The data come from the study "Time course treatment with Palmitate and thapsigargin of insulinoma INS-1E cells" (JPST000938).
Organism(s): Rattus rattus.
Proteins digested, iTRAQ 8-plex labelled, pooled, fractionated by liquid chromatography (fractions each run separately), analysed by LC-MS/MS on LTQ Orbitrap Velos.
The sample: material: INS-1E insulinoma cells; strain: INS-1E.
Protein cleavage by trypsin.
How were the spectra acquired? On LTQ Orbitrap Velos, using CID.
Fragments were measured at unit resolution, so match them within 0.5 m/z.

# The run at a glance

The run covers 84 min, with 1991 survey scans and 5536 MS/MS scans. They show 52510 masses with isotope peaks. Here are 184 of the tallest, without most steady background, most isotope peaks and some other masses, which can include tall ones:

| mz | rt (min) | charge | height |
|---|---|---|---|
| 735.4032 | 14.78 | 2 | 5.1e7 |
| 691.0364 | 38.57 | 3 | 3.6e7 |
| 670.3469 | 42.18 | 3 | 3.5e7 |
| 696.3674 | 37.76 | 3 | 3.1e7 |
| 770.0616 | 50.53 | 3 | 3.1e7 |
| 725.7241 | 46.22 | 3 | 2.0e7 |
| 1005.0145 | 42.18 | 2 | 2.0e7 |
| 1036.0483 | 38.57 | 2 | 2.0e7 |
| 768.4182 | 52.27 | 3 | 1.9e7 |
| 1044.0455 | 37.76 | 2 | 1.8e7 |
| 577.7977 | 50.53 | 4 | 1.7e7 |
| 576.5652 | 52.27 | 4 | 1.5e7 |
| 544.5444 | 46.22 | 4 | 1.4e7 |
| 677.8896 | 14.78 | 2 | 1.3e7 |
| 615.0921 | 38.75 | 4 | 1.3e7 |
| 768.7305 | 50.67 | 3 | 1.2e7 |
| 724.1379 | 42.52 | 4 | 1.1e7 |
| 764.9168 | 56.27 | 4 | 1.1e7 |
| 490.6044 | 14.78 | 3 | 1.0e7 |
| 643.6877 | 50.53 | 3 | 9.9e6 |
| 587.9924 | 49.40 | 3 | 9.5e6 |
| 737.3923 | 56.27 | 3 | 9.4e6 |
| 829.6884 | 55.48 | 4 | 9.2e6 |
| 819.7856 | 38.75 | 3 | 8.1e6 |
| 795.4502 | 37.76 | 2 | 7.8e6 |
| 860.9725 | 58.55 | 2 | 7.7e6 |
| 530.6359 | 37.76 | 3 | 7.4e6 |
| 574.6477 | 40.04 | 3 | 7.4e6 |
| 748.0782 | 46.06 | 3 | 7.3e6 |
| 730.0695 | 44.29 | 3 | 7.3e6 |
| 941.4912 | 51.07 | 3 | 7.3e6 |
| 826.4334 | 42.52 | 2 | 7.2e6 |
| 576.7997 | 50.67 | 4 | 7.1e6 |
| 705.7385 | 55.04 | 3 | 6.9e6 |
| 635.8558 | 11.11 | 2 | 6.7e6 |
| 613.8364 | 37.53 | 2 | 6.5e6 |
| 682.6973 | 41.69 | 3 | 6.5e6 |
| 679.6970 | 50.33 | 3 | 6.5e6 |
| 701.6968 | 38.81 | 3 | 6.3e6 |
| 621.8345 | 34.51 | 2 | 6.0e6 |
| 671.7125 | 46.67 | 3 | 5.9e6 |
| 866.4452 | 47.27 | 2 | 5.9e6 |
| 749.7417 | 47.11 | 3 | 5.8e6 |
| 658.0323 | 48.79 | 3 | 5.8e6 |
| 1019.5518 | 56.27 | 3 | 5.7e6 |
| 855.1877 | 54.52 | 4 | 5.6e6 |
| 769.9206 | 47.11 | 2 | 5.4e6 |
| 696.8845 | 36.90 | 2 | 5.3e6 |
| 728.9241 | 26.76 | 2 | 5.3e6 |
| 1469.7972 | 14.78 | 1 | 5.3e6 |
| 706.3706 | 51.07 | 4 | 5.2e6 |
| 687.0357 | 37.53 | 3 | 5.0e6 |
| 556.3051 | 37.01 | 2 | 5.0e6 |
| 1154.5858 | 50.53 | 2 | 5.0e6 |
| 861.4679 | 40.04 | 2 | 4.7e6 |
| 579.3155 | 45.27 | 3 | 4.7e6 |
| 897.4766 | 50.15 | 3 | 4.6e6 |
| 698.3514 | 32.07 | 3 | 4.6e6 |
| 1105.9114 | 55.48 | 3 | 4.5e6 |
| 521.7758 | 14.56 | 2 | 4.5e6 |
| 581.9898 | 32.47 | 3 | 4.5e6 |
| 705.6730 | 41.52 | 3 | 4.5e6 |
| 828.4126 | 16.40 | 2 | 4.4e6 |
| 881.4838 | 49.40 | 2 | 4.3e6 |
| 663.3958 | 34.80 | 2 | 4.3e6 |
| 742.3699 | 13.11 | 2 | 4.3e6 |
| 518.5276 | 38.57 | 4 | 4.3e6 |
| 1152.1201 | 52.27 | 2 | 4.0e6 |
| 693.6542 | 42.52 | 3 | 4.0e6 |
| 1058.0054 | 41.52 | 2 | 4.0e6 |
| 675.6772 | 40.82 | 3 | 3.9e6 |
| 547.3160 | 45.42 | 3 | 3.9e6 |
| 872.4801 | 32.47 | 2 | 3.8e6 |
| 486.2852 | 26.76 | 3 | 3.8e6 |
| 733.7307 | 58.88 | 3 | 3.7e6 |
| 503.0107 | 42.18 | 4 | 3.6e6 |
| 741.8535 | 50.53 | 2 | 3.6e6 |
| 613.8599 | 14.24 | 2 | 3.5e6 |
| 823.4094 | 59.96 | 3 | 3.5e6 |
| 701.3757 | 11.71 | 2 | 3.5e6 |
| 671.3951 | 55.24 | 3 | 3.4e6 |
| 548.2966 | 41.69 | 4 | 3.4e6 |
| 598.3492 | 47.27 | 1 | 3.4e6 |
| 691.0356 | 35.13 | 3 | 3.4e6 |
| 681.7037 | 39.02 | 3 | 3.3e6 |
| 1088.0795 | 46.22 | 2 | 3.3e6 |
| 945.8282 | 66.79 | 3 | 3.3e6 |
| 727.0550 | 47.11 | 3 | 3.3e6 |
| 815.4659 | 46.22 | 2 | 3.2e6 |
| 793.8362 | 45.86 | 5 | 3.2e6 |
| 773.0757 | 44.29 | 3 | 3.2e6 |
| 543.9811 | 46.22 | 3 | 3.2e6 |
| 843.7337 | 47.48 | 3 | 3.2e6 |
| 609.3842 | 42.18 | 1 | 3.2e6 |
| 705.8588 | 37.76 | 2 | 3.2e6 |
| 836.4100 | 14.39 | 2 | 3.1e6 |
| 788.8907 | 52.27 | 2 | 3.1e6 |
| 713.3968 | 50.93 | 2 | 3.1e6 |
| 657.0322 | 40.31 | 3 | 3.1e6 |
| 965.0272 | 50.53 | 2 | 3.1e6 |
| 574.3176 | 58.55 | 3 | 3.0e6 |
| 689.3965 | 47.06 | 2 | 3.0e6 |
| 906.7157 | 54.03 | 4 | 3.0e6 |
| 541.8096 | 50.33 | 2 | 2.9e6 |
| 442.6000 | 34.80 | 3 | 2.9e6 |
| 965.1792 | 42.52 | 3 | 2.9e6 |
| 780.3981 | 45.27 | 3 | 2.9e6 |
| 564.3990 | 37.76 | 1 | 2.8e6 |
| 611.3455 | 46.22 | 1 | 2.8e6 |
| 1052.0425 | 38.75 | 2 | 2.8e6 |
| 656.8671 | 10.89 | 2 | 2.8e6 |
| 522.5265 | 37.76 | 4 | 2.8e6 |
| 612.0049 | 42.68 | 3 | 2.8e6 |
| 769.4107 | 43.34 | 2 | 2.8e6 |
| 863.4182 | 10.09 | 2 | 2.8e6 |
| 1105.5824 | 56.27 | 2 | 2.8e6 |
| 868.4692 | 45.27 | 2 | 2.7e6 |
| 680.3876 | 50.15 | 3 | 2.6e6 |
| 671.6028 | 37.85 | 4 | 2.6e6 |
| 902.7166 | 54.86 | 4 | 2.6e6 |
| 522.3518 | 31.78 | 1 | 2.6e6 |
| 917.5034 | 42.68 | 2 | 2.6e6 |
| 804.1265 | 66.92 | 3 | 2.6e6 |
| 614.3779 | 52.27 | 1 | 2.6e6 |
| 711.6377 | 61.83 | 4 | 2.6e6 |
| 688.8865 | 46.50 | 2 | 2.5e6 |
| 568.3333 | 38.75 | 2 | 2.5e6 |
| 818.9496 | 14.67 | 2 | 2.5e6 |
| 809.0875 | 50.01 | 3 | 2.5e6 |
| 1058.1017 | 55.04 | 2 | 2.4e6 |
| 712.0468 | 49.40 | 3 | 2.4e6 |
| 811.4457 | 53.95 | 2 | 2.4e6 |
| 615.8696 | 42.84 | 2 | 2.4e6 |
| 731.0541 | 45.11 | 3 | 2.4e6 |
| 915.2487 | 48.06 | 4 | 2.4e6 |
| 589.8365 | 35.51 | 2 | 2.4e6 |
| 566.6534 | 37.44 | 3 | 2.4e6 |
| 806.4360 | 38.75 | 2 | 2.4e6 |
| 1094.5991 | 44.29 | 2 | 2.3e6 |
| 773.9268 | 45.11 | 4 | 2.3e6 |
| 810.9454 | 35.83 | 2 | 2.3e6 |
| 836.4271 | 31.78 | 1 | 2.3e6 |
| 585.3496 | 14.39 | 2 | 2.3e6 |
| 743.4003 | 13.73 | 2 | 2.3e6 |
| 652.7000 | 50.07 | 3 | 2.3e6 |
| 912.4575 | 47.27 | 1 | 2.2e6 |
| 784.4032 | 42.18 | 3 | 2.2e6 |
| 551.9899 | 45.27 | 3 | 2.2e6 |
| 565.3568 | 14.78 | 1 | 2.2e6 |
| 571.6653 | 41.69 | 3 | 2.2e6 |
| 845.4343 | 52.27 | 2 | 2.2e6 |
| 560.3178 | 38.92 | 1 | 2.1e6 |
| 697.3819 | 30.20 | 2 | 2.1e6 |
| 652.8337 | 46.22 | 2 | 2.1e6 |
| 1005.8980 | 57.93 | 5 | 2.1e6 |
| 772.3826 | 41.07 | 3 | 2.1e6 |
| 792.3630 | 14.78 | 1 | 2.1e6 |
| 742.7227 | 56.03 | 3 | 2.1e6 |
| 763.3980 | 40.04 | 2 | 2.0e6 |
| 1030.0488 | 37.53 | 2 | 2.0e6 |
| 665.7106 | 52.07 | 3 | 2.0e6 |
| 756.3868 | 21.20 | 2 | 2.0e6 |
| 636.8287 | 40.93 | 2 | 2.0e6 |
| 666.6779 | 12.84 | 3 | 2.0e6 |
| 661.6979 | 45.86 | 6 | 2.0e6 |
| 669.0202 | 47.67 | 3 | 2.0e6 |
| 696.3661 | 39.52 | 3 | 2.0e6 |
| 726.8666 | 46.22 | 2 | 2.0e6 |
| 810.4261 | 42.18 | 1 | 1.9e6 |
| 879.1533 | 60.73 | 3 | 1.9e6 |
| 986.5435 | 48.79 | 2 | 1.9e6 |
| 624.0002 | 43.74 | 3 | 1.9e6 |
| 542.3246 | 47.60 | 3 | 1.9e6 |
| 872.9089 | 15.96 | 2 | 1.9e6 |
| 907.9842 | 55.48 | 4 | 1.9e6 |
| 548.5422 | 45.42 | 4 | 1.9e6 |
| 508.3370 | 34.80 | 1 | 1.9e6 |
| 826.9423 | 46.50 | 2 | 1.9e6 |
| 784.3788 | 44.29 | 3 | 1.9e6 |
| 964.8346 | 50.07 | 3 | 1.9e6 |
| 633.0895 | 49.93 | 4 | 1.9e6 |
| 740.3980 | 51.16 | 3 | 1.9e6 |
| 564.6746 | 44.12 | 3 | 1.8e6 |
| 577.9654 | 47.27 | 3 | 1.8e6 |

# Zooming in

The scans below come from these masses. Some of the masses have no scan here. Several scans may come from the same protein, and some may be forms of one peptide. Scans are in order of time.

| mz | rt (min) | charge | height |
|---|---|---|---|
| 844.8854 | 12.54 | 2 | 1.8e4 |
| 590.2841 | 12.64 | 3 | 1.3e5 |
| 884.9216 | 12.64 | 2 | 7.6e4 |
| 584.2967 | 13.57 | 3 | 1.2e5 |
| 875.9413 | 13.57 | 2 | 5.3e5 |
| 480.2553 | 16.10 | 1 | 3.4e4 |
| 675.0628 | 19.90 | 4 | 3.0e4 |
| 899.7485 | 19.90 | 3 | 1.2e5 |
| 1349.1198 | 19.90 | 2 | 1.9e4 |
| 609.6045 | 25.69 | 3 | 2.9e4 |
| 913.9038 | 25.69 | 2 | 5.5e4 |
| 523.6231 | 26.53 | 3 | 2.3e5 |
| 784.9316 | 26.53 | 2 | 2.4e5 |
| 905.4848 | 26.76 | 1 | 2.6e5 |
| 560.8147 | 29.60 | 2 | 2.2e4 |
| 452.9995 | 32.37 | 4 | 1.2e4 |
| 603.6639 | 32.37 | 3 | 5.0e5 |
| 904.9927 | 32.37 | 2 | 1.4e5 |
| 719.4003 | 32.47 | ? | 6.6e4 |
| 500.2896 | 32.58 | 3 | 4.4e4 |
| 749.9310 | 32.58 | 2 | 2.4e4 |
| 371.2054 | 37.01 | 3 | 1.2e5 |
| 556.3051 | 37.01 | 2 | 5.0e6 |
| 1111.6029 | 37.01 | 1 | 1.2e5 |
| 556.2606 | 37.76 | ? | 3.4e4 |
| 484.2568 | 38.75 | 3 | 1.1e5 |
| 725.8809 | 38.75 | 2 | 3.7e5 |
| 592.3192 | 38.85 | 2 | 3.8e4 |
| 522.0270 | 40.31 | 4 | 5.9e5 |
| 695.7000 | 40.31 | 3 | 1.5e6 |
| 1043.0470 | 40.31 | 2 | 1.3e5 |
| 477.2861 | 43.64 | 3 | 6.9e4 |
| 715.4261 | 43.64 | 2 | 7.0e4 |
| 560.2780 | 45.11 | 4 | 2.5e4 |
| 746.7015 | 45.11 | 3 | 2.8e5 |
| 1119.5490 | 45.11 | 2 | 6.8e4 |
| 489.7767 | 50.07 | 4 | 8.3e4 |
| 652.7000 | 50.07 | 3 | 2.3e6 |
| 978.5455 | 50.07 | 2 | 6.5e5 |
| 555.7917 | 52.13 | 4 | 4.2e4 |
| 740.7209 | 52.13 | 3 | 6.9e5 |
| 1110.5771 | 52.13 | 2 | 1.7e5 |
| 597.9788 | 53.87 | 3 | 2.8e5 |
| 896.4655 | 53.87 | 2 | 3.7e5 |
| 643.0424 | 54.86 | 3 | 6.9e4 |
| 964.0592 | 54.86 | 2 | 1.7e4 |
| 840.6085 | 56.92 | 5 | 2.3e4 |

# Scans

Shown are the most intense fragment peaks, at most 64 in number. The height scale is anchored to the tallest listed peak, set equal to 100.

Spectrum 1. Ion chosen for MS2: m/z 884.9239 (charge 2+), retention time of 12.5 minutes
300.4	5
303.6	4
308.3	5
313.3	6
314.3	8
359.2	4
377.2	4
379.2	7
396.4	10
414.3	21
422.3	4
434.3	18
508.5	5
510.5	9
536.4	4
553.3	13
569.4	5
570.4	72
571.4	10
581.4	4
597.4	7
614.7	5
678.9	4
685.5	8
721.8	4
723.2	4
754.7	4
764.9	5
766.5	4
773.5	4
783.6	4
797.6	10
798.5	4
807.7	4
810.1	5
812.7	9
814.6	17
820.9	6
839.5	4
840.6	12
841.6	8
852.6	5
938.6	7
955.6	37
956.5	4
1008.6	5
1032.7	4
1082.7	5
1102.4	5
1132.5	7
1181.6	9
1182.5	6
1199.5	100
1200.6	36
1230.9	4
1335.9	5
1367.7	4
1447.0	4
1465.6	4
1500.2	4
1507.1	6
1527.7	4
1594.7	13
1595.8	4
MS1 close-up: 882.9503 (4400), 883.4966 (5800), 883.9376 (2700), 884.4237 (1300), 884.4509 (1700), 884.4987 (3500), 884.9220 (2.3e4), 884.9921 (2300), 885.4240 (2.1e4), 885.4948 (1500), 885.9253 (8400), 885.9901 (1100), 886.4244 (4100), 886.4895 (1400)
Best hit: (itraq8)-EYNEDEDPAARR
Confidence: 99%
Source protein: Protein Red (Ik, Q66HG8, Rattus norvegicus)
Peaks accounted for: 313.3 (y2-H2O), 314.3 (y2-NH3), 434.3 (b1), 553.3 (y5-NH3), 569.4 (a2), 570.4 (y5), 571.4 (y5 13C), 597.4 (b2), 685.5 (y6), 797.6 (y7-NH3), 798.5 (y7-NH3 13C), 814.6 (y7), 840.6 (b4), 841.6 (b4 13C), 938.6 (b5-NH3), 955.6 (b5), 956.5 (b5 13C), 1181.6 (b7-H2O), 1199.5 (b7), 1200.6 (b7 13C), 1367.7 (b9), 1594.7 (b11), 1595.8 (b11 13C)

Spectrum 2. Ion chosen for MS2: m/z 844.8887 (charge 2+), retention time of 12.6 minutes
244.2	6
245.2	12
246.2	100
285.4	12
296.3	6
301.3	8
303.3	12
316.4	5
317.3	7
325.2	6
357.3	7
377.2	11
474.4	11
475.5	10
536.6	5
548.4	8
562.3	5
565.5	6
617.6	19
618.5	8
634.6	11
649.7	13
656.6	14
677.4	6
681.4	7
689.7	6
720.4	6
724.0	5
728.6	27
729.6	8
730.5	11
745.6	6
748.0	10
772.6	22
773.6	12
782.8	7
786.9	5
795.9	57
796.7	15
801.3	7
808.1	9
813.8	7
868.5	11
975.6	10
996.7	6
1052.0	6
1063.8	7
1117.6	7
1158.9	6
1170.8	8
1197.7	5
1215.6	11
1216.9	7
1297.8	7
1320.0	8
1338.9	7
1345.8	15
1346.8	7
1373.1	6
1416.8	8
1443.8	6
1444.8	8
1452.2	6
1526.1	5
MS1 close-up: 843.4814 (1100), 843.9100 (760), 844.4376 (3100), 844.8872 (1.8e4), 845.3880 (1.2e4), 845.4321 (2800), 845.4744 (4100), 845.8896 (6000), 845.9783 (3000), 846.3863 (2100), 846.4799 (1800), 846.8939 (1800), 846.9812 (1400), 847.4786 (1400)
Best hit: none found

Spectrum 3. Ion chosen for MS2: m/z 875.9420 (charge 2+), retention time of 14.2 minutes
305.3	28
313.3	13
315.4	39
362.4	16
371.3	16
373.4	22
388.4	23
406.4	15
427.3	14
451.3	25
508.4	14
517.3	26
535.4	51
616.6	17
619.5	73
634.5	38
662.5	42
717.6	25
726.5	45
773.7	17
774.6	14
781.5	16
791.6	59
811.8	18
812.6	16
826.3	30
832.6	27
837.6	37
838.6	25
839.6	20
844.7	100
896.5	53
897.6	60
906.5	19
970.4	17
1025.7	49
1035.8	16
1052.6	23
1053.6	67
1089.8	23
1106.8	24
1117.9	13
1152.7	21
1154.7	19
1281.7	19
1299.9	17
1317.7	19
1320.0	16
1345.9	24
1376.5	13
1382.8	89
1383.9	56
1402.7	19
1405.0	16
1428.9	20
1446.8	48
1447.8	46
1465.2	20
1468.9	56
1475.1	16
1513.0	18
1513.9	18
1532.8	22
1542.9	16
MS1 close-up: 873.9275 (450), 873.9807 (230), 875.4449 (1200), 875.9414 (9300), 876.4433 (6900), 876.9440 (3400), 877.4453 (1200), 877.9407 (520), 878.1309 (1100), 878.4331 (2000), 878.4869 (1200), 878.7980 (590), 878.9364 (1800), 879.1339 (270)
Best hit: (itraq8)-TEVM(ox)DEM(ox)QK(itraq8)
Confidence: 99%
Source protein: Serine/threonine-protein kinase SIK3 (Sik3, M0RD40, Rattus norvegicus)
Peaks accounted for: 406.4 (b1), 451.3 (y1), 517.3 (b2-H2O), 535.4 (b2), 634.5 (b3), 726.5 (y3), 781.5 (b4), 896.5 (b5), 1025.7 (b6)

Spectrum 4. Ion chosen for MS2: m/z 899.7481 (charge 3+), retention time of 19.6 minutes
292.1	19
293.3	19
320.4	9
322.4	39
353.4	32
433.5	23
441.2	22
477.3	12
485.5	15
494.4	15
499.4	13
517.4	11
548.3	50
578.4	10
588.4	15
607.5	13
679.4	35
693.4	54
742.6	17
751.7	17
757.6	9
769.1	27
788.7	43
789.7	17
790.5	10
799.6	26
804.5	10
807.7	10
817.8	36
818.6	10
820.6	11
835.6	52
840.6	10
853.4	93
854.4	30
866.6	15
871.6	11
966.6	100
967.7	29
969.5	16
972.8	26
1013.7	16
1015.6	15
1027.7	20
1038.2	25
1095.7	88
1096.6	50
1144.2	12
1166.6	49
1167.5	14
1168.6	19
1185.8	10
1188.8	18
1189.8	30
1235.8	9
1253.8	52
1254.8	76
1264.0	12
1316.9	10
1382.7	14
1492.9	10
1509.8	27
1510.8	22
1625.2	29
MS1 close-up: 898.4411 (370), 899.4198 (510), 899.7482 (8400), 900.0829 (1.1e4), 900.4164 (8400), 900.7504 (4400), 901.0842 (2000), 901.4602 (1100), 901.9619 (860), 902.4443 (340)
Best hit: (itraq8)-QDSSLHTDQQSAEIC(cam)SESSQR
Confidence: 99%
Source protein: A-kinase anchoring protein 9 (Akap9, A0A0G2K548, Rattus norvegicus)
Peaks accounted for: 433.5 (b1), 477.3 (y4), 548.3 (b2), 588.4 (y5-H2O), 607.5 (a3), 693.4 (y6), 757.6 (b11-H2O++), 835.6 (b5), 853.4 (y7), 854.4 (y7 13C), 866.6 (b13++), 966.6 (y8), 967.7 (y8 13C), 972.8 (b6), 1095.7 (y9), 1096.6 (y9 13C), 1166.6 (y10), 1167.5 (y10 13C), 1188.8 (b8), 1253.8 (y11), 1316.9 (b9), 1509.8 (y13), 1510.8 (y13 13C)

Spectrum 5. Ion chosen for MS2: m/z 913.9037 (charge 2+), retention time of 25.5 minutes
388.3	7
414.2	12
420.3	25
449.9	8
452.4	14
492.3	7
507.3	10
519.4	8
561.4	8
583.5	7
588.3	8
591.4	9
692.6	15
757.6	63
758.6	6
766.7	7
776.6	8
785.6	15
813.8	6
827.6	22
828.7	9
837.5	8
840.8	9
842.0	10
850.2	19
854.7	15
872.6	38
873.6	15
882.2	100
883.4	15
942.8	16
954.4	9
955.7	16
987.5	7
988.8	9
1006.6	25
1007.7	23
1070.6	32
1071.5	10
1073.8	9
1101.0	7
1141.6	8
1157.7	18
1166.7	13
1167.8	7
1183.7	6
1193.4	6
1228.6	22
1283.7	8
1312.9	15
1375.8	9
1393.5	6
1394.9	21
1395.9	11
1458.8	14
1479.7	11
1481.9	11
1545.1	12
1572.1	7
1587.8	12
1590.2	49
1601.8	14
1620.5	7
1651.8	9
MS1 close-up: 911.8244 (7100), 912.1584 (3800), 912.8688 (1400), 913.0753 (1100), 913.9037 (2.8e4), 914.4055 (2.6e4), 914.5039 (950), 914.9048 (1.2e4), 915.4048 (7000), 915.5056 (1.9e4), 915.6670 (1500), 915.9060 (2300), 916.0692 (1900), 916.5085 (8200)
Best hit: (itraq8)-M(ox)M(ox)AGIDDC(cam)YTSAR
Confidence: 99%
Source protein: Small ribosomal subunit protein uS5 (Rps2, P27952, Rattus norvegicus)
Peaks accounted for: 452.4 (b1), 757.6 (y6), 758.6 (y6 13C), 840.8 (b5), 872.6 (y7), 873.6 (y7 13C), 955.7 (b6), 987.5 (y8), 1070.6 (b7), 1071.5 (b7 13C), 1157.7 (y10), 1228.6 (y11), 1375.8 (y12), 1393.5 (b9)

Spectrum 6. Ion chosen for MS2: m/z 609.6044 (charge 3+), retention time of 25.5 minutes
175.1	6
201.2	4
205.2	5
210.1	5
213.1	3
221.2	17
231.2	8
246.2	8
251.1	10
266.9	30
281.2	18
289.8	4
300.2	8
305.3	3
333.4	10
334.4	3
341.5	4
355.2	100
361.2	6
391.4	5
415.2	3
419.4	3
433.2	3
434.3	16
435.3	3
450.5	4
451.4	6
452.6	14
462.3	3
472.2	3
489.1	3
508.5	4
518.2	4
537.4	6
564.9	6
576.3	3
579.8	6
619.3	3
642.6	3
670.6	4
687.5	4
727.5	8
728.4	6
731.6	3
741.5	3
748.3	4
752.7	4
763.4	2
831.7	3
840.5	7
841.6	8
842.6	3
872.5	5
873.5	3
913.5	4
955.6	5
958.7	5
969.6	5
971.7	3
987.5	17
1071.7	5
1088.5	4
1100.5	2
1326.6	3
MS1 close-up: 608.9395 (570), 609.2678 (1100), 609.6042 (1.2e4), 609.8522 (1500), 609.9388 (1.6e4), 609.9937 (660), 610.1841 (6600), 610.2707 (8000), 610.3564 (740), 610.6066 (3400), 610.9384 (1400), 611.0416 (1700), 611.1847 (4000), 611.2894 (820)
Same neutral mass as scan 5, at another charge and at about the same time. Shared peaks include that scan's b5, b6, y7 and y8.
Best hit: (itraq8)-M(ox)M(ox)AGIDDC(cam)YTSAR
Confidence: 99%
Source protein: Small ribosomal subunit protein uS5 (Rps2, P27952, Rattus norvegicus)
Peaks accounted for: 246.2 (y2), 300.2 (b2++), 333.4 (y3), 434.3 (y4), 435.3 (y4 13C), 727.5 (b4), 840.5 (b5), 872.5 (y7), 873.5 (y7 13C), 955.6 (b6), 987.5 (y8), 1100.5 (y9)

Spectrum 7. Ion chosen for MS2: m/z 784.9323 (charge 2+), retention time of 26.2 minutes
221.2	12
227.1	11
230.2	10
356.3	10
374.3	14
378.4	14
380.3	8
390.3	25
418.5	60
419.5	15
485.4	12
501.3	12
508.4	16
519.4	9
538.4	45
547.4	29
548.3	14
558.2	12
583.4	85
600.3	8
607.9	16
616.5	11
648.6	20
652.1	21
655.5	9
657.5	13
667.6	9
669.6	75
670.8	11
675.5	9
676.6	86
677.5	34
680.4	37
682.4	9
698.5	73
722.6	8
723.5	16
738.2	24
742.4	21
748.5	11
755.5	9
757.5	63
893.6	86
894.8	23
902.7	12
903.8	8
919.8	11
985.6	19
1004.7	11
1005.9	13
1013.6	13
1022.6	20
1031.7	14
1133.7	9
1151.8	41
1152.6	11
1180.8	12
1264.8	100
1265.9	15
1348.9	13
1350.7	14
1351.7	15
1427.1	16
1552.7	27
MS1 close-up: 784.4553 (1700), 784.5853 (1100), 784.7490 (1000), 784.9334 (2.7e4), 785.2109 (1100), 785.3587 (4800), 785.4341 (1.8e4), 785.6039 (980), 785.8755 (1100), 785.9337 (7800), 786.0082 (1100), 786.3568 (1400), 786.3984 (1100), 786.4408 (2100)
Best hit: (itraq8)-LEEPEESK(itraq8)
Confidence: 95%
Source protein: Eukaryotic translation initiation factor 3 subunit J (Eif3j, A0JPM9, Rattus norvegicus)
Peaks accounted for: 390.3 (a1), 418.5 (b1), 419.5 (b1 13C), 519.4 (a2), 538.4 (y2), 547.4 (b2), 548.3 (b2 13C), 648.6 (a3), 667.6 (y3), 676.6 (b3), 677.5 (b3 13C), 755.5 (b4-H2O), 893.6 (y5), 894.8 (y5 13C), 902.7 (b5), 903.8 (b5 13C), 1004.7 (y6-H2O), 1013.6 (b6-H2O), 1022.6 (y6), 1031.7 (b6), 1133.7 (y7-H2O), 1151.8 (y7), 1152.6 (y7 13C)

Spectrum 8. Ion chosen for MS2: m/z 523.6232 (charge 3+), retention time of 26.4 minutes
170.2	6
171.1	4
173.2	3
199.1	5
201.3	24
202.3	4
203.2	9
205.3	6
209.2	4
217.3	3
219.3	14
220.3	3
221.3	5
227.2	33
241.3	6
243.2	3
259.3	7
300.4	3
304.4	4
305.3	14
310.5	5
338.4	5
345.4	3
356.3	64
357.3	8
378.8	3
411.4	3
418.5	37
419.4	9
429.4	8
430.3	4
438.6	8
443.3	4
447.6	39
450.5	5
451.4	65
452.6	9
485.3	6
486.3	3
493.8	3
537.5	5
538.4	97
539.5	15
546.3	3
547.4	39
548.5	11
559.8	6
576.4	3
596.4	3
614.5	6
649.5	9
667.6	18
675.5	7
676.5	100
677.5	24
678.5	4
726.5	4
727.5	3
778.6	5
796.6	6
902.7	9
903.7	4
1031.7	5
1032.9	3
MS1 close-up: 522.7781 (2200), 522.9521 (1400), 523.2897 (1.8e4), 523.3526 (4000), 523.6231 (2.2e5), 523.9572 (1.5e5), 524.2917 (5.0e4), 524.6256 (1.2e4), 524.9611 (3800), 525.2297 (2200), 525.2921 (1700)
Same neutral mass as scan 7, at another charge and at about the same time. Shared peaks include scan 7's b1, b2, b3, b5, b6, y2 and y3.
Best hit: (itraq8)-LEEPEESK(itraq8)
Confidence: 99%
Source protein: Eukaryotic translation initiation factor 3 subunit J (Eif3j, A0JPM9, Rattus norvegicus)
Peaks accounted for: 418.5 (b1), 419.4 (b1 13C), 447.6 (y5++), 451.4 (y1), 452.6 (y1 13C), 538.4 (y2), 539.5 (y2 13C), 547.4 (b2), 548.5 (b2 13C), 576.4 (y7++), 649.5 (y3-H2O), 667.6 (y3), 676.5 (b3), 677.5 (b3 13C), 778.6 (y4-H2O), 796.6 (y4), 902.7 (b5), 903.7 (b5 13C), 1031.7 (b6), 1032.9 (b6 13C)

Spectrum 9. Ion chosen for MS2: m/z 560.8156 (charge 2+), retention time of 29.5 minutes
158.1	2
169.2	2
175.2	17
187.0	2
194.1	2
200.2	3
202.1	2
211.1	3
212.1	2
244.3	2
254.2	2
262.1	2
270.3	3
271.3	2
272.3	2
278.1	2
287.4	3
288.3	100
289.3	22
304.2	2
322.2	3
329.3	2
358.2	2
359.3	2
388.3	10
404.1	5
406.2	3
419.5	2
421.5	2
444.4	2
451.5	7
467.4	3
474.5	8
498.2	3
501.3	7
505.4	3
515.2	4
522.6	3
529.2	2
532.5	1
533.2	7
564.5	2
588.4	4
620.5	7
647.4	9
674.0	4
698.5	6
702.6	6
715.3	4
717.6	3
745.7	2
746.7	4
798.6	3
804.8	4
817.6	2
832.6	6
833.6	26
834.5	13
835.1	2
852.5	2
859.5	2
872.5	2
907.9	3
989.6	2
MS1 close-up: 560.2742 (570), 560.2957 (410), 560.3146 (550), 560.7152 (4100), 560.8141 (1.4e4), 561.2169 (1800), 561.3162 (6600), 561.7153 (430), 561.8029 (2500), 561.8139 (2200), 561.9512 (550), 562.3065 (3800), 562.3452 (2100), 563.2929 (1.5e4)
Best hit: (itraq8)-NLDADLR
Confidence: 90%
Source protein: RNA binding motif protein 15B (Rbm15b, A0ABK0LX55, Rattus norvegicus)
Peaks accounted for: 158.1 (y1-NH3), 175.2 (y1), 270.3 (y2-H2O), 288.3 (y2), 419.5 (b1), 474.5 (y4), 647.4 (b3), 702.6 (y6), 833.6 (b5), 834.5 (b5 13C)

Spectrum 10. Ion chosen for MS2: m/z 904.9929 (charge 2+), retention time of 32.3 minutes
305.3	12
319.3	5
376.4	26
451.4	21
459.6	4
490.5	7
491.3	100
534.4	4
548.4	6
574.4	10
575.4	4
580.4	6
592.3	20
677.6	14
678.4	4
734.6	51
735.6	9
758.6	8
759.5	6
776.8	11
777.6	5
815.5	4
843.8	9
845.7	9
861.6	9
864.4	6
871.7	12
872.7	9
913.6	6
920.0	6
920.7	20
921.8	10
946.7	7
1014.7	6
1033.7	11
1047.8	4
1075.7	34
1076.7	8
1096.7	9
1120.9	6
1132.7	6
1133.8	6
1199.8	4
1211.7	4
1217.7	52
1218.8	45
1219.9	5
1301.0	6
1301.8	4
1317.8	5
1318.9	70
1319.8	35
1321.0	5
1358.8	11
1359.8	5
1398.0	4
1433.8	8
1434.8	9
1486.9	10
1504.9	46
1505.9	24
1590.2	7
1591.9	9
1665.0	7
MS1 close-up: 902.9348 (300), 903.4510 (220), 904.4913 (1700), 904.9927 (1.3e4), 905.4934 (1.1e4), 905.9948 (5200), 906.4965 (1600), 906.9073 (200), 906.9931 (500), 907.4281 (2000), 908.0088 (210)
Best hit: (itraq8)-ADTPSLGEGPEK(itraq8)
Confidence: 99%
Source protein: Syntaxin-binding protein 2 (Stxbp2, Q62753, Rattus norvegicus)
Peaks accounted for: 376.4 (b1), 451.4 (y1), 491.3 (b2), 574.4 (b3-H2O), 580.4 (y2), 592.3 (b3), 677.6 (y3), 678.4 (y3 13C), 734.6 (y4), 735.6 (y4 13C), 758.6 (b5-H2O), 861.6 (a6), 871.7 (b6-H2O), 872.7 (b6-H2O 13C), 920.7 (y6), 921.8 (y6 13C), 946.7 (b7), 1033.7 (y7), 1047.8 (a8), 1075.7 (b8), 1076.7 (b8 13C), 1132.7 (b9), 1199.8 (y9-H2O), 1211.7 (b10-H2O), 1217.7 (y9), 1218.8 (y9 13C), 1318.9 (y10), 1319.8 (y10 13C), 1358.8 (b11), 1359.8 (b11 13C), 1433.8 (y11)

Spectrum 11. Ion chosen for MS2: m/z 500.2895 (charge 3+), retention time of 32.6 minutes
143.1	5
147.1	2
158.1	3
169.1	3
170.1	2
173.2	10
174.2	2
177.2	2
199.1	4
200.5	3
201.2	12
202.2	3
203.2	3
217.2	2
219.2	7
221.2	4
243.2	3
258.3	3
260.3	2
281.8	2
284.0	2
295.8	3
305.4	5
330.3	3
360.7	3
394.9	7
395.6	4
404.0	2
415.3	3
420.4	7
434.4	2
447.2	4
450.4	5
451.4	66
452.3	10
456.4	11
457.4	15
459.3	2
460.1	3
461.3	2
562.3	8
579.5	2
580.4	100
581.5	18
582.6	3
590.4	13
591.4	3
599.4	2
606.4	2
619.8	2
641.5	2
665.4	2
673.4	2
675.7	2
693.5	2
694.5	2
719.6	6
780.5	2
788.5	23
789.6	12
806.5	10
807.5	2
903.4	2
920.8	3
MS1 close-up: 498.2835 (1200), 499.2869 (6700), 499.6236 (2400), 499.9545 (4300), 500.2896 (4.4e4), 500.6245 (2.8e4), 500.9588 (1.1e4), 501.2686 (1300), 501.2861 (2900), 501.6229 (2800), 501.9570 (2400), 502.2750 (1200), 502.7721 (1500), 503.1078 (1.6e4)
Best hit: (itraq8)-DAVESIEK(itraq8)
Confidence: 85%
Source protein: alpha-1,2-Mannosidase (Edem2, A6KI53, Rattus norvegicus)
Peaks accounted for: 420.4 (b1), 451.4 (y1), 452.3 (y1 13C), 562.3 (a3 or y2-H2O), 580.4 (y2), 581.5 (y2 13C), 590.4 (b3), 591.4 (b3 13C), 693.5 (y3), 719.6 (b4), 780.5 (y4), 788.5 (b5-H2O), 789.6 (b5-H2O 13C), 806.5 (b5), 807.5 (b5 13C)

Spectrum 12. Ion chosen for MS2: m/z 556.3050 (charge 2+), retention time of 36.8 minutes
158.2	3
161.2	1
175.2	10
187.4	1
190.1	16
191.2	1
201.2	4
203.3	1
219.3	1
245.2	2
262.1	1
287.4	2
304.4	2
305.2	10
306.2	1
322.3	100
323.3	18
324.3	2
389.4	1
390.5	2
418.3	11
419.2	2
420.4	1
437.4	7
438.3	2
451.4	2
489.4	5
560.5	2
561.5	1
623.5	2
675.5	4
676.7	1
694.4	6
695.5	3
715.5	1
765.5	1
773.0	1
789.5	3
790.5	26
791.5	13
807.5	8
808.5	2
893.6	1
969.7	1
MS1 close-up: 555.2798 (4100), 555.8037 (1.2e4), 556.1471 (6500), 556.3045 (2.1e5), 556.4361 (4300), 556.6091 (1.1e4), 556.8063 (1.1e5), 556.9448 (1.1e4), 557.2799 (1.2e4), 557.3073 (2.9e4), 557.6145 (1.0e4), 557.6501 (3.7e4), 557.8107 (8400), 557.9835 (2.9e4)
Best hit: (itraq8)-LAADDFR
Confidence: 99%
Source protein: Keratin, type I cytoskeletal 18 (Krt18, Q5BJY9, Rattus norvegicus) (or a close relative)
Peaks accounted for: 158.2 (y1-NH3), 175.2 (y1), 304.4 (y2-H2O), 305.2 (y2-NH3), 322.3 (y2), 390.5 (a1), 418.3 (b1), 437.4 (y3), 438.3 (y3 13C), 489.4 (b2), 675.5 (b4), 676.7 (b4 13C), 694.4 (y6), 695.5 (y6 13C), 790.5 (b5), 791.5 (b5 13C)

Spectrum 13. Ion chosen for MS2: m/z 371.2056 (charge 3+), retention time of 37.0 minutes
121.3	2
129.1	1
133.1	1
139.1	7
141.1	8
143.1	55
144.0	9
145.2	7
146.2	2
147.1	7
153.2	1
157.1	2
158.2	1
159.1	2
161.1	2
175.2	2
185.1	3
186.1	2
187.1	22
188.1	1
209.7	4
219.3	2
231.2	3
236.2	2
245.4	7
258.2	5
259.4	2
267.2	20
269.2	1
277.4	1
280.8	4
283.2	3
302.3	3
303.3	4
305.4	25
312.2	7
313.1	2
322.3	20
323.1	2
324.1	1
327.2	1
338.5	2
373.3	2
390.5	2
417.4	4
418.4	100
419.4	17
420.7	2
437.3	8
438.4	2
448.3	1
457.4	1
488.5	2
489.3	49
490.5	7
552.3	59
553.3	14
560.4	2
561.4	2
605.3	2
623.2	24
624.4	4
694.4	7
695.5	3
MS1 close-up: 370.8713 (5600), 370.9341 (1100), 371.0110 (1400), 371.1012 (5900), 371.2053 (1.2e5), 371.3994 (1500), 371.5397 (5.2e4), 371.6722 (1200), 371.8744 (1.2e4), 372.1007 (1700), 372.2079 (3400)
The same neutral mass as scan 12, at another charge and at about the same time. The peaks in common include scan 12's b1, b2, y1, y2, y3 and y6.
Best hit: (itraq8)-LAADDFR
Confidence: 99%
Source protein: Keratin, type I cytoskeletal 18 (Krt18, Q5BJY9, Rattus norvegicus) (or a close relative)
Peaks accounted for: 175.2 (y1), 312.2 (y5++), 322.3 (y2), 418.4 (b1), 419.4 (b1 13C), 437.3 (y3), 438.4 (y3 13C), 489.3 (b2), 490.5 (b2 13C), 552.3 (y4), 553.3 (y4 13C), 623.2 (y5), 624.4 (y5 13C), 694.4 (y6), 695.5 (y6 13C)

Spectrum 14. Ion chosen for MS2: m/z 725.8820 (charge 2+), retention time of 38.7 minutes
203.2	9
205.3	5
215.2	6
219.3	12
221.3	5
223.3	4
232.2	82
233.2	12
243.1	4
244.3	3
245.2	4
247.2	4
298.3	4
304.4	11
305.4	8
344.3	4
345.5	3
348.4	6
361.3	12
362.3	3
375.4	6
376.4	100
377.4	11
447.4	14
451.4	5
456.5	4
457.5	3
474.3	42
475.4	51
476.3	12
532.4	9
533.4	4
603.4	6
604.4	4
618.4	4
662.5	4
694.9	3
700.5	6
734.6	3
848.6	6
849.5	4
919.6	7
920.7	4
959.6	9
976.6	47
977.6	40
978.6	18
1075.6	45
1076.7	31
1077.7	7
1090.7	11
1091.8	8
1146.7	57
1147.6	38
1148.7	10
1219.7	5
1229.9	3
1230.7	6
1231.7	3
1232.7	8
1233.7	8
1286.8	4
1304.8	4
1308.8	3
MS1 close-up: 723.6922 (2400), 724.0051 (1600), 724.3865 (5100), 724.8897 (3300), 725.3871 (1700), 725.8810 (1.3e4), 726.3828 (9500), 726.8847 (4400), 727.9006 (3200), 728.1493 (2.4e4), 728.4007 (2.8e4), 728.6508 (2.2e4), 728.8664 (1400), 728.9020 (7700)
Best hit: (itraq8)-AVGW(ox)NELEGR
Confidence: 90%
Source protein: Pterin-4-alpha-carbinolamine dehydratase (Pcbd1, P61459, Rattus norvegicus)
Peaks accounted for: 215.2 (y2-NH3), 232.2 (y2), 344.3 (y3-NH3), 348.4 (a1), 361.3 (y3), 362.3 (y3 13C), 376.4 (b1), 377.4 (b1 13C), 447.4 (a2), 474.3 (y4), 475.4 (b2), 476.3 (b2 13C), 532.4 (b3), 533.4 (b3 13C), 603.4 (y5), 700.5 (y6-NH3), 734.6 (b4), 848.6 (b5), 919.6 (y7), 920.7 (y7 13C), 959.6 (b6-H2O), 976.6 (y8), 1075.6 (y9), 1076.7 (y9 13C), 1090.7 (b7), 1091.8 (b7 13C), 1219.7 (b8)

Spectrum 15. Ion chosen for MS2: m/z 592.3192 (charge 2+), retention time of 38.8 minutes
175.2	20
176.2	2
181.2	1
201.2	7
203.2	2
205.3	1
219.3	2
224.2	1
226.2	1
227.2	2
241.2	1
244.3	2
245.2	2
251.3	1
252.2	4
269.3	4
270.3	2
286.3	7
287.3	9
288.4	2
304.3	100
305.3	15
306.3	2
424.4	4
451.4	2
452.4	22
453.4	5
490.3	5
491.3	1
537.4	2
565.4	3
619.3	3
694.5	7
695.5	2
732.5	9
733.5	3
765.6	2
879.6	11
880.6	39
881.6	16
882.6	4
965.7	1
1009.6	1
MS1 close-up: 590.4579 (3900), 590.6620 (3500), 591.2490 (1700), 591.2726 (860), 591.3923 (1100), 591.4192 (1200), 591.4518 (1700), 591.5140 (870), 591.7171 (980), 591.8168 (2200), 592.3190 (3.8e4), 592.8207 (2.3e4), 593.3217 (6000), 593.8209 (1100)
Best hit: (itraq8)-FLEADER
Confidence: 90%
Source protein: Geranylgeranyl transferase type-2 subunit alpha (Rabggta, Q08602, Rattus norvegicus)
Peaks accounted for: 175.2 (y1), 286.3 (y2-H2O), 287.3 (y2-NH3), 304.3 (y2), 424.4 (a1), 452.4 (b1), 453.4 (b1 13C), 490.3 (y4), 491.3 (y4 13C), 537.4 (a2), 565.4 (b2), 619.3 (y5), 694.5 (b3), 695.5 (b3 13C), 732.5 (y6), 733.5 (y6 13C), 765.6 (b4), 880.6 (b5), 881.6 (b5 13C), 1009.6 (b6)

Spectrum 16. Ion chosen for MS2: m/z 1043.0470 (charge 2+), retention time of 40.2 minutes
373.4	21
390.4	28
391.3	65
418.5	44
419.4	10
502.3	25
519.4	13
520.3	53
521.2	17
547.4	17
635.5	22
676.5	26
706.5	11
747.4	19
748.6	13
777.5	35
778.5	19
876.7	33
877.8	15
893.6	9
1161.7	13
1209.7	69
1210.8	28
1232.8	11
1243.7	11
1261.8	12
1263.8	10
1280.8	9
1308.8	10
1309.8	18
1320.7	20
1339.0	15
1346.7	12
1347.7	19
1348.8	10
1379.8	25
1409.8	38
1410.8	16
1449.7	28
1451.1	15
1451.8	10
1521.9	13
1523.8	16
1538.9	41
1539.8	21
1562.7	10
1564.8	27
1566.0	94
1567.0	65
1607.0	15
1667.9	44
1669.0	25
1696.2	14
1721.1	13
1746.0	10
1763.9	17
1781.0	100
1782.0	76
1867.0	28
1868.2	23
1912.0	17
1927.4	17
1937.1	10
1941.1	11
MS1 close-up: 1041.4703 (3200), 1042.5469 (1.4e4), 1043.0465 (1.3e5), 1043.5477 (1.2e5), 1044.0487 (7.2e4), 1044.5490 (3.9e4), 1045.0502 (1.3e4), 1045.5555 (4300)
Best hit: (itraq8)-LEEAEK(itraq8)AADESER
Confidence: 99%
Source protein: Tropomyosin alpha-4 chain (Tpm4, P09495, Rattus norvegicus) (or a close relative)
Peaks accounted for: 390.4 (a1), 391.3 (y3), 418.5 (b1), 419.4 (b1 13C), 502.3 (y4-H2O), 519.4 (a2), 520.3 (y4), 521.2 (y4 13C), 547.4 (b2), 635.5 (y5), 676.5 (b3), 706.5 (y6), 747.4 (b4), 777.5 (y7), 778.5 (y7 13C), 876.7 (b5), 877.8 (b5 13C), 1209.7 (y8), 1210.8 (y8 13C), 1280.8 (a6), 1308.8 (b6), 1320.7 (y9-H2O), 1379.8 (b7), 1409.8 (y10), 1410.8 (y10 13C), 1451.1 (b8), 1521.9 (y11-NH3), 1538.9 (y11), 1539.8 (y11 13C), 1566.0 (b9), 1567.0 (b9 13C), 1667.9 (y12), 1669.0 (y12 13C)

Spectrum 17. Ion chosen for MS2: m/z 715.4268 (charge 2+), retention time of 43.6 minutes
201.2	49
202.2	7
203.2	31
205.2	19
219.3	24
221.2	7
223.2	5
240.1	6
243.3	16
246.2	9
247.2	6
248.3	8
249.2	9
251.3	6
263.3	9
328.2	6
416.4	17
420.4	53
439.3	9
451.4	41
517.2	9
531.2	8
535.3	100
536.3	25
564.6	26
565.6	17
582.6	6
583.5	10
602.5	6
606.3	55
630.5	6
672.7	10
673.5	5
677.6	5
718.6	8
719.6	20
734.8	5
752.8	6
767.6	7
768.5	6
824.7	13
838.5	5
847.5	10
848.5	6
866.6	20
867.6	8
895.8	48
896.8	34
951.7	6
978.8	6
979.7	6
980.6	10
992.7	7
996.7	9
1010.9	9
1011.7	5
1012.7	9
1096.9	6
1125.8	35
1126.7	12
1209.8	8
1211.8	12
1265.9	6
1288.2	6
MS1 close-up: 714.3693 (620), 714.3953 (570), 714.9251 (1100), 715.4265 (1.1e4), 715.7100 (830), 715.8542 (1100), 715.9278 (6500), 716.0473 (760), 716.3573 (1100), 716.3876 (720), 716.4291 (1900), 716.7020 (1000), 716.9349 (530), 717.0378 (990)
Best hit: (itraq8)-DDAIFIK(itraq8)
Confidence: 99%
Source protein: TNF receptor-associated factor (Traf2, B5DFH7, Rattus norvegicus)
Peaks accounted for: 420.4 (b1), 451.4 (y1), 517.2 (b2-H2O), 535.3 (b2), 536.3 (b2 13C), 564.6 (y2), 606.3 (b3), 719.6 (b4), 824.7 (y4), 838.5 (a5), 866.6 (b5), 867.6 (b5 13C), 895.8 (y5), 896.8 (y5 13C), 951.7 (a6), 979.7 (b6), 992.7 (y6-H2O), 1010.9 (y6), 1011.7 (y6 13C)

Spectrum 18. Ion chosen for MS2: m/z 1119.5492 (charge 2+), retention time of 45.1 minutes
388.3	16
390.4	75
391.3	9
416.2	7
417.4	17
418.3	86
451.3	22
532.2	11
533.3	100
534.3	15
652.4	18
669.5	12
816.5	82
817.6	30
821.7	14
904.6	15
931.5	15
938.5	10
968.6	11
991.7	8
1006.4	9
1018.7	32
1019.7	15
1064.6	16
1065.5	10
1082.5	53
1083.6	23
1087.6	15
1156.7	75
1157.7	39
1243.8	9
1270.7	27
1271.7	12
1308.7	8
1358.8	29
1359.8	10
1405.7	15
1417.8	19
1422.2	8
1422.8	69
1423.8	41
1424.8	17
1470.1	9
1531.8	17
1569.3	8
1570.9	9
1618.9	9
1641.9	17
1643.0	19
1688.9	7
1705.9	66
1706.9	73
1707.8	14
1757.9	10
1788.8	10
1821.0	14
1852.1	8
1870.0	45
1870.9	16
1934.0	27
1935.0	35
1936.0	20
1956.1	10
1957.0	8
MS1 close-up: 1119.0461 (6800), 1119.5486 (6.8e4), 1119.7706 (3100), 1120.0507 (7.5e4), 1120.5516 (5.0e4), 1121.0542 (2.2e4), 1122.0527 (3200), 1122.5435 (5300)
Best hit: (itraq8)-IDSSNM(ox)NPQDFW(diox)K(itraq8)
Confidence: 90%
Source protein: Phosphoinositide phospholipase C (Plcl2, F1M324, Rattus norvegicus)
Peaks accounted for: 390.4 (a1), 418.3 (b1), 451.3 (y1), 533.3 (b2), 534.3 (b2 13C), 652.4 (y2-NH3), 669.5 (y2), 816.5 (y3), 817.6 (y3 13C), 821.7 (b5), 931.5 (y4), 968.6 (b6), 1064.6 (b7-H2O), 1082.5 (b7), 1083.6 (b7 13C), 1156.7 (y6), 1157.7 (y6 13C), 1270.7 (y7), 1271.7 (y7 13C), 1405.7 (b10-NH3), 1417.8 (y8), 1422.8 (b10), 1423.8 (b10 13C), 1531.8 (y9), 1618.9 (y10), 1688.9 (y11-NH3), 1705.9 (y11), 1706.9 (y11 13C), 1821.0 (y12)

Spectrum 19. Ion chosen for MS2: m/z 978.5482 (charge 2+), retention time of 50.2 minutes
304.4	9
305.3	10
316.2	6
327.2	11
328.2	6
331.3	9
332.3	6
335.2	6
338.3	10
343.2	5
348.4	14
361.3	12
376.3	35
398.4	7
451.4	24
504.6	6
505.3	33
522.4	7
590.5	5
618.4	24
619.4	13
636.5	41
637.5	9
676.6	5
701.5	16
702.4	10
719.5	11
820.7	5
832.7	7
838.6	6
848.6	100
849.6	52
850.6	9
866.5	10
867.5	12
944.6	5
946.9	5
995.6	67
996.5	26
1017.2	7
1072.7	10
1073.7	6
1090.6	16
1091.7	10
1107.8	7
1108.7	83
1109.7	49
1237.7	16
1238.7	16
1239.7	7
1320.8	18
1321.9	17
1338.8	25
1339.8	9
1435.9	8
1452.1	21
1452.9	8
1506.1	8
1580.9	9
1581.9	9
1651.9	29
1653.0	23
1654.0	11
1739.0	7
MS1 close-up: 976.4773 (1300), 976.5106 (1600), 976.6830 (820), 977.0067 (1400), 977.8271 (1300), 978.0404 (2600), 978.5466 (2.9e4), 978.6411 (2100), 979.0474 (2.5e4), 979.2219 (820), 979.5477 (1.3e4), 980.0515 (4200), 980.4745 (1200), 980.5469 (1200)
Best hit: (itraq8)-AELTFELPDNAK(itraq8)
Confidence: 99%
Source protein: Transmembrane emp24 domain-containing protein 3 (Tmed3, Q6AY25, Rattus norvegicus)
Peaks accounted for: 348.4 (a1), 376.3 (b1), 451.4 (y1), 505.3 (b2), 522.4 (y2), 590.5 (a3), 618.4 (b3), 619.4 (b3 13C), 636.5 (y3), 637.5 (y3 13C), 701.5 (b4-H2O), 719.5 (b4), 838.6 (a5), 848.6 (y5), 849.6 (y5 13C), 866.5 (b5), 944.6 (y6-NH3), 995.6 (b6), 996.5 (b6 13C), 1072.7 (y7-H2O), 1090.6 (y7), 1091.7 (y7 13C), 1108.7 (b7), 1109.7 (b7 13C), 1237.7 (y8), 1320.8 (b9), 1321.9 (b9 13C), 1338.8 (y9), 1339.8 (y9 13C), 1452.1 (y10), 1452.9 (y10 13C), 1580.9 (y11), 1581.9 (y11 13C)

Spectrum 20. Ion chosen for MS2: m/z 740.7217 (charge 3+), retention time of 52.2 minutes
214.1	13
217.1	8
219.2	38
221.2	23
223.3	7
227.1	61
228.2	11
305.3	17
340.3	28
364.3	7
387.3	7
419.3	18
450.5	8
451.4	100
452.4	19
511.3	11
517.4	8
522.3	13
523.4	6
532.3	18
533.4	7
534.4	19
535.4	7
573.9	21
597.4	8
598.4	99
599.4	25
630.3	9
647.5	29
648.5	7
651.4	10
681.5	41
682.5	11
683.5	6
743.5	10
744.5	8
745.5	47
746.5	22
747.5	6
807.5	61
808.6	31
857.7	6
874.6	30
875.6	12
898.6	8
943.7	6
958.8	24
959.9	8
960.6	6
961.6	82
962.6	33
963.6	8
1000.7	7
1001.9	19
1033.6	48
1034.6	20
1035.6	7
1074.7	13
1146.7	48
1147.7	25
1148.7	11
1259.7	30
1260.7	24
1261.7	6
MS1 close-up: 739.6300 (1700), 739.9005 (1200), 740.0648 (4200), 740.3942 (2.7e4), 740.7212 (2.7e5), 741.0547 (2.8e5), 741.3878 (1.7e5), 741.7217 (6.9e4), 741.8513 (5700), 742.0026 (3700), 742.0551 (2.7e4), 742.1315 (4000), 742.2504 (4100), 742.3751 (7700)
Best hit: (itraq8)-NLDC(cam)PELISEFM(ox)K(itraq8)
Confidence: 99%
Source protein: Cbx5 protein (Cbx5, B2RYU7, Rattus norvegicus)
Peaks accounted for: 419.3 (b1), 451.4 (y1), 452.4 (y1 13C), 517.4 (b6++), 532.3 (b2), 533.4 (b2 13C), 573.9 (b7++), 598.4 (y2), 599.4 (y2 13C), 630.3 (b8++ or b3-NH3), 647.5 (b3), 648.5 (b3 13C), 745.5 (y3), 746.5 (y3 13C), 807.5 (b4), 808.6 (b4 13C), 874.6 (y4), 875.6 (y4 13C), 943.7 (y5-H2O), 961.6 (y5), 962.6 (y5 13C), 1033.6 (b6), 1034.6 (b6 13C), 1074.7 (y6), 1146.7 (b7), 1147.7 (b7 13C), 1259.7 (b8), 1260.7 (b8 13C)

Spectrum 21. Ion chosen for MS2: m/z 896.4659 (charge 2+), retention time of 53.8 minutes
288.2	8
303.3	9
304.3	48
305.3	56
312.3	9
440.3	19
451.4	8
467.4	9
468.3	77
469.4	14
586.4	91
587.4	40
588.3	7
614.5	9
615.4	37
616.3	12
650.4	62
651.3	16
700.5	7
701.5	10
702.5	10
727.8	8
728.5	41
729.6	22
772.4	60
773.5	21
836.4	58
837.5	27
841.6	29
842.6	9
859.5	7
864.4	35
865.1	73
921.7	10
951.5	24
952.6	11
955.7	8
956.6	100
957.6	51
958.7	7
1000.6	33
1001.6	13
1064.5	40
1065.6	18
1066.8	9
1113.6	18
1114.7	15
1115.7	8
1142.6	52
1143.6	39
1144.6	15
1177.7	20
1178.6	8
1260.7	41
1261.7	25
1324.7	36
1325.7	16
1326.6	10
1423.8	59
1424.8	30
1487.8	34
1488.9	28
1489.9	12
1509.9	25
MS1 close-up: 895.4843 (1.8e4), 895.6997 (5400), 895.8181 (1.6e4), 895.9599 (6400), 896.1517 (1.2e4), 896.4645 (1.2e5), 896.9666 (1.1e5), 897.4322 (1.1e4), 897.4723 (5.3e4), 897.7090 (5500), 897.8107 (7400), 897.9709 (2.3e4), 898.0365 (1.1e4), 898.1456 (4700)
Best hit: (itraq8)-YFLLDADM(ox)QSLR
Confidence: 99%
Source protein: Phosphoinositide phospholipase C (Plcl2, F1M324, Rattus norvegicus)
Peaks accounted for: 288.2 (y2), 440.3 (a1), 467.4 (y8-H2O++), 468.3 (b1), 469.4 (b1 13C), 615.4 (b2), 616.3 (b2 13C), 650.4 (y5), 651.3 (y5 13C), 700.5 (a3), 728.5 (b3), 729.6 (b3 13C), 836.4 (y7), 837.5 (y7 13C), 841.6 (b4), 842.6 (b4 13C), 951.5 (y8), 952.6 (y8 13C), 956.6 (b5), 957.6 (b5 13C), 1064.5 (y9), 1065.6 (y9 13C), 1142.6 (b7), 1143.6 (b7 13C), 1177.7 (y10), 1178.6 (y10 13C), 1324.7 (y11), 1325.7 (y11 13C)

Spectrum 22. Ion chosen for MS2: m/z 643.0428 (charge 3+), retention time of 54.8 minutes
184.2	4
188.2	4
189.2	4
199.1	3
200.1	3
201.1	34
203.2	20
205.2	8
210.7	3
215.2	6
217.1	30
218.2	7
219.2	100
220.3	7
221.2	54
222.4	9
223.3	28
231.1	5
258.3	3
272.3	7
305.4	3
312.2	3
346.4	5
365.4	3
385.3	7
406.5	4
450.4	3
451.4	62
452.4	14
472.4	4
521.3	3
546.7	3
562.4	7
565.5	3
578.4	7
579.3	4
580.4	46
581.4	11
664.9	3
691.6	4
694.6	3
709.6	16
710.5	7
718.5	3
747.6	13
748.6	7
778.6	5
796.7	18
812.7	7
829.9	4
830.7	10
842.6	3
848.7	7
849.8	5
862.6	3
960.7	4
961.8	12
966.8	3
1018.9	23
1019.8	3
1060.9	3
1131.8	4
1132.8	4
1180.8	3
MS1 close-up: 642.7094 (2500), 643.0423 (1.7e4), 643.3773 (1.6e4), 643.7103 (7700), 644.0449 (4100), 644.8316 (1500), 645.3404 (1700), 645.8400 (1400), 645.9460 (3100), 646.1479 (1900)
Best hit: (itraq8)-TDLLTLGLSEEK(itraq8)
Confidence: 99%
Source protein: COMM domain containing 7 (Commd7, A0ABK0LV51, Rattus norvegicus)
Peaks accounted for: 406.5 (b1), 451.4 (y1), 452.4 (y1 13C), 521.3 (b2), 562.4 (y2-H2O), 580.4 (y2), 581.4 (y2 13C), 691.6 (y3-H2O), 709.6 (y3), 710.5 (y3 13C), 747.6 (b4), 748.6 (b4 13C), 778.6 (y4-H2O), 796.7 (y4), 830.7 (b5-H2O), 848.7 (b5), 961.8 (b6), 966.8 (y6), 1018.9 (b7), 1019.8 (b7 13C), 1131.8 (b8), 1180.8 (y8)

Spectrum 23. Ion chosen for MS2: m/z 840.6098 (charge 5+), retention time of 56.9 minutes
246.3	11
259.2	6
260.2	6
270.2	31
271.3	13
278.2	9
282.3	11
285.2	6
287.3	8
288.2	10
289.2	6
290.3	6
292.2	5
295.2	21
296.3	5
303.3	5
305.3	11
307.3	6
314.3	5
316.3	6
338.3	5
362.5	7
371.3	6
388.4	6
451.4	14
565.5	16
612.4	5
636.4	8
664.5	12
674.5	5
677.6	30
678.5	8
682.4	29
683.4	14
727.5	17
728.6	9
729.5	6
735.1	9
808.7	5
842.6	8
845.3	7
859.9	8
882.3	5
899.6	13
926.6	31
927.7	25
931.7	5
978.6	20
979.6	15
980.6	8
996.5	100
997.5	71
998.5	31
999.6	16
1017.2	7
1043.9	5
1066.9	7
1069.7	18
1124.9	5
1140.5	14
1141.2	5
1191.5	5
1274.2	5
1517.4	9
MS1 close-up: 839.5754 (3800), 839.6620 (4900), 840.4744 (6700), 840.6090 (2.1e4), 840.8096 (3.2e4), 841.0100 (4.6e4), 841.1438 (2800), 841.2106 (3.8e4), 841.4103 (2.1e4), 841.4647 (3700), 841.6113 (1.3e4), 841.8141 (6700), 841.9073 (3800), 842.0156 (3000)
Best hit: (itraq8)-ETFPFPTTLDIDK(itraq8)LHESEEAFM(ox)PGDTC(cam)QYR
Confidence: 90%
Source protein: Small membrane A-kinase anchor protein (C9h2orf88, A0ABK0LCK5, Rattus norvegicus)
Peaks accounted for: 338.3 (y2), 664.5 (b3-H2O), 682.4 (b3), 683.4 (b3 13C), 727.5 (y5), 728.6 (y5 13C), 842.6 (y6), 899.6 (y7), 926.6 (b5), 996.5 (y8), 997.5 (y8 13C), 1043.9 (y17++), 1124.9 (b7), 1141.2 (y26+++)

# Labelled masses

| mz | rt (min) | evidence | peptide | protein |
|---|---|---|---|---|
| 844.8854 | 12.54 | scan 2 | unlabelled | - |
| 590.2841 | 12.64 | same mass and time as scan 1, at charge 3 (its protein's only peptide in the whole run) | (itraq8)-EYNEDEDPAARR | Ik (rests on one peptide) |
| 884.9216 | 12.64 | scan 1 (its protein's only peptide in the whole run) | (itraq8)-EYNEDEDPAARR | Ik (rests on one peptide) |
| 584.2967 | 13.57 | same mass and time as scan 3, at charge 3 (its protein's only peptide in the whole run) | (itraq8)-TEVM(ox)DEM(ox)QK(itraq8) | Sik3 (rests on one peptide) |
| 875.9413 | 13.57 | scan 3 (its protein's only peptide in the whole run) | (itraq8)-TEVM(ox)DEM(ox)QK(itraq8) | Sik3 (rests on one peptide) |
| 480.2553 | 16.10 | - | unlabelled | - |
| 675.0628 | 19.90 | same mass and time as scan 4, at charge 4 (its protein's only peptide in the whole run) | (itraq8)-QDSSLHTDQQSAEIC(cam)SESSQR | Akap9 (rests on one peptide) |
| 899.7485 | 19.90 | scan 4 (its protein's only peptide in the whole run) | (itraq8)-QDSSLHTDQQSAEIC(cam)SESSQR | Akap9 (rests on one peptide) |
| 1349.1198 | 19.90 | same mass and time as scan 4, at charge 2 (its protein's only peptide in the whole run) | (itraq8)-QDSSLHTDQQSAEIC(cam)SESSQR | Akap9 (rests on one peptide) |
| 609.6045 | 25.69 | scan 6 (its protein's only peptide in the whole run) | (itraq8)-M(ox)M(ox)AGIDDC(cam)YTSAR | Rps2 (rests on one peptide) |
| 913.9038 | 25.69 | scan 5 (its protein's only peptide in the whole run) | (itraq8)-M(ox)M(ox)AGIDDC(cam)YTSAR | Rps2 (rests on one peptide) |
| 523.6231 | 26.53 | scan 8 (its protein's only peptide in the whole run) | (itraq8)-LEEPEESK(itraq8) | Eif3j (rests on one peptide) |
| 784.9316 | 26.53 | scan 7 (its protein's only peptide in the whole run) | (itraq8)-LEEPEESK(itraq8) | Eif3j (rests on one peptide) |
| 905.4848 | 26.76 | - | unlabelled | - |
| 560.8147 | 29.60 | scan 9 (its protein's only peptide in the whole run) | (itraq8)-NLDADLR | Rbm15b (rests on one peptide) |
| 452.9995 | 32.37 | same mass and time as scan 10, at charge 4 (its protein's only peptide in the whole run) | (itraq8)-ADTPSLGEGPEK(itraq8) | Stxbp2 (rests on one peptide) |
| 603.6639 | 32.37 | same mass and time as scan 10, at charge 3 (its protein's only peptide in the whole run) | (itraq8)-ADTPSLGEGPEK(itraq8) | Stxbp2 (rests on one peptide) |
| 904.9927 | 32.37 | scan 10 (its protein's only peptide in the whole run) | (itraq8)-ADTPSLGEGPEK(itraq8) | Stxbp2 (rests on one peptide) |
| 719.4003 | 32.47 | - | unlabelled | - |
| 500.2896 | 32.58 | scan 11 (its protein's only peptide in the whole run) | (itraq8)-DAVESIEK(itraq8) | Edem2 (rests on one peptide) |
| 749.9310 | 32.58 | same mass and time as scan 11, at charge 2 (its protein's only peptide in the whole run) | (itraq8)-DAVESIEK(itraq8) | Edem2 (rests on one peptide) |
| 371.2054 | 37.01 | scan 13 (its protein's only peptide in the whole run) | (itraq8)-LAADDFR | Krt18 (or a close relative) (rests on one peptide) |
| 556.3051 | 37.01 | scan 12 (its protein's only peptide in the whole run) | (itraq8)-LAADDFR | Krt18 (or a close relative) (rests on one peptide) |
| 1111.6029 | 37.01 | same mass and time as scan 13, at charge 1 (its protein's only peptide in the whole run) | (itraq8)-LAADDFR | Krt18 (or a close relative) (rests on one peptide) |
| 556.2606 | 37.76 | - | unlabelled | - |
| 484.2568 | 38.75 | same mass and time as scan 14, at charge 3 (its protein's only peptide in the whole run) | (itraq8)-AVGW(ox)NELEGR | Pcbd1 (rests on one peptide) |
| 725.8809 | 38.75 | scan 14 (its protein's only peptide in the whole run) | (itraq8)-AVGW(ox)NELEGR | Pcbd1 (rests on one peptide) |
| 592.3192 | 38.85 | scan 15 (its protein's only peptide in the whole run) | (itraq8)-FLEADER | Rabggta (rests on one peptide) |
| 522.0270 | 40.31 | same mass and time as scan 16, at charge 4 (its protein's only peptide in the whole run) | (itraq8)-LEEAEK(itraq8)AADESER | Tpm4 (or a close relative) (rests on one peptide) |
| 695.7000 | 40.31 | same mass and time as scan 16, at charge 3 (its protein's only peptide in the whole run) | (itraq8)-LEEAEK(itraq8)AADESER | Tpm4 (or a close relative) (rests on one peptide) |
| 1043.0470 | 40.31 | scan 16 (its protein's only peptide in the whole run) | (itraq8)-LEEAEK(itraq8)AADESER | Tpm4 (or a close relative) (rests on one peptide) |
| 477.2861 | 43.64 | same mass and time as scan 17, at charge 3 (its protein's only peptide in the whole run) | (itraq8)-DDAIFIK(itraq8) | Traf2 (rests on one peptide) |
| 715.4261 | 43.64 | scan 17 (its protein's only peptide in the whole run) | (itraq8)-DDAIFIK(itraq8) | Traf2 (rests on one peptide) |
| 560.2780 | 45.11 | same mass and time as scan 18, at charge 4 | (itraq8)-IDSSNM(ox)NPQDFW(diox)K(itraq8) | Plcl2 |
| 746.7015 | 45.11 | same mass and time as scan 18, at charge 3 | (itraq8)-IDSSNM(ox)NPQDFW(diox)K(itraq8) | Plcl2 |
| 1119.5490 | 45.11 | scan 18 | (itraq8)-IDSSNM(ox)NPQDFW(diox)K(itraq8) | Plcl2 |
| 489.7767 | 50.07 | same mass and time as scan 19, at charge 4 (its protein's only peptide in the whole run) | (itraq8)-AELTFELPDNAK(itraq8) | Tmed3 (rests on one peptide) |
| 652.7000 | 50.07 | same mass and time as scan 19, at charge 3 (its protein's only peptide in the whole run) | (itraq8)-AELTFELPDNAK(itraq8) | Tmed3 (rests on one peptide) |
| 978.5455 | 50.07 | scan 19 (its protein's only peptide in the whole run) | (itraq8)-AELTFELPDNAK(itraq8) | Tmed3 (rests on one peptide) |
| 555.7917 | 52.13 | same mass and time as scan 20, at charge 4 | (itraq8)-NLDC(cam)PELISEFM(ox)K(itraq8) | Cbx5 |
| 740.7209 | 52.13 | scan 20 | (itraq8)-NLDC(cam)PELISEFM(ox)K(itraq8) | Cbx5 |
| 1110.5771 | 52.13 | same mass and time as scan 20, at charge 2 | (itraq8)-NLDC(cam)PELISEFM(ox)K(itraq8) | Cbx5 |
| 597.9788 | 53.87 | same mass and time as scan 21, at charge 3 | (itraq8)-YFLLDADM(ox)QSLR | Plcl2 |
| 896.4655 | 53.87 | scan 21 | (itraq8)-YFLLDADM(ox)QSLR | Plcl2 |
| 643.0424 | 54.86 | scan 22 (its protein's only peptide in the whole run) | (itraq8)-TDLLTLGLSEEK(itraq8) | Commd7 (rests on one peptide) |
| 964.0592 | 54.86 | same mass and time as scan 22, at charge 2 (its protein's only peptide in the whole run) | (itraq8)-TDLLTLGLSEEK(itraq8) | Commd7 (rests on one peptide) |
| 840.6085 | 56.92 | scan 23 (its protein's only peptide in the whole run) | (itraq8)-ETFPFPTTLDIDK(itraq8)LHESEEAFM(ox)PGDTC(cam)QYR | C9h2orf88 (rests on one peptide) |

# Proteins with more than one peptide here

- Scans 18 and 21: 2 peptides of Phosphoinositide phospholipase C (Plcl2, F1M324, Rattus norvegicus). These scans cover residues 163-174 and 683-695 of its 1128 residues.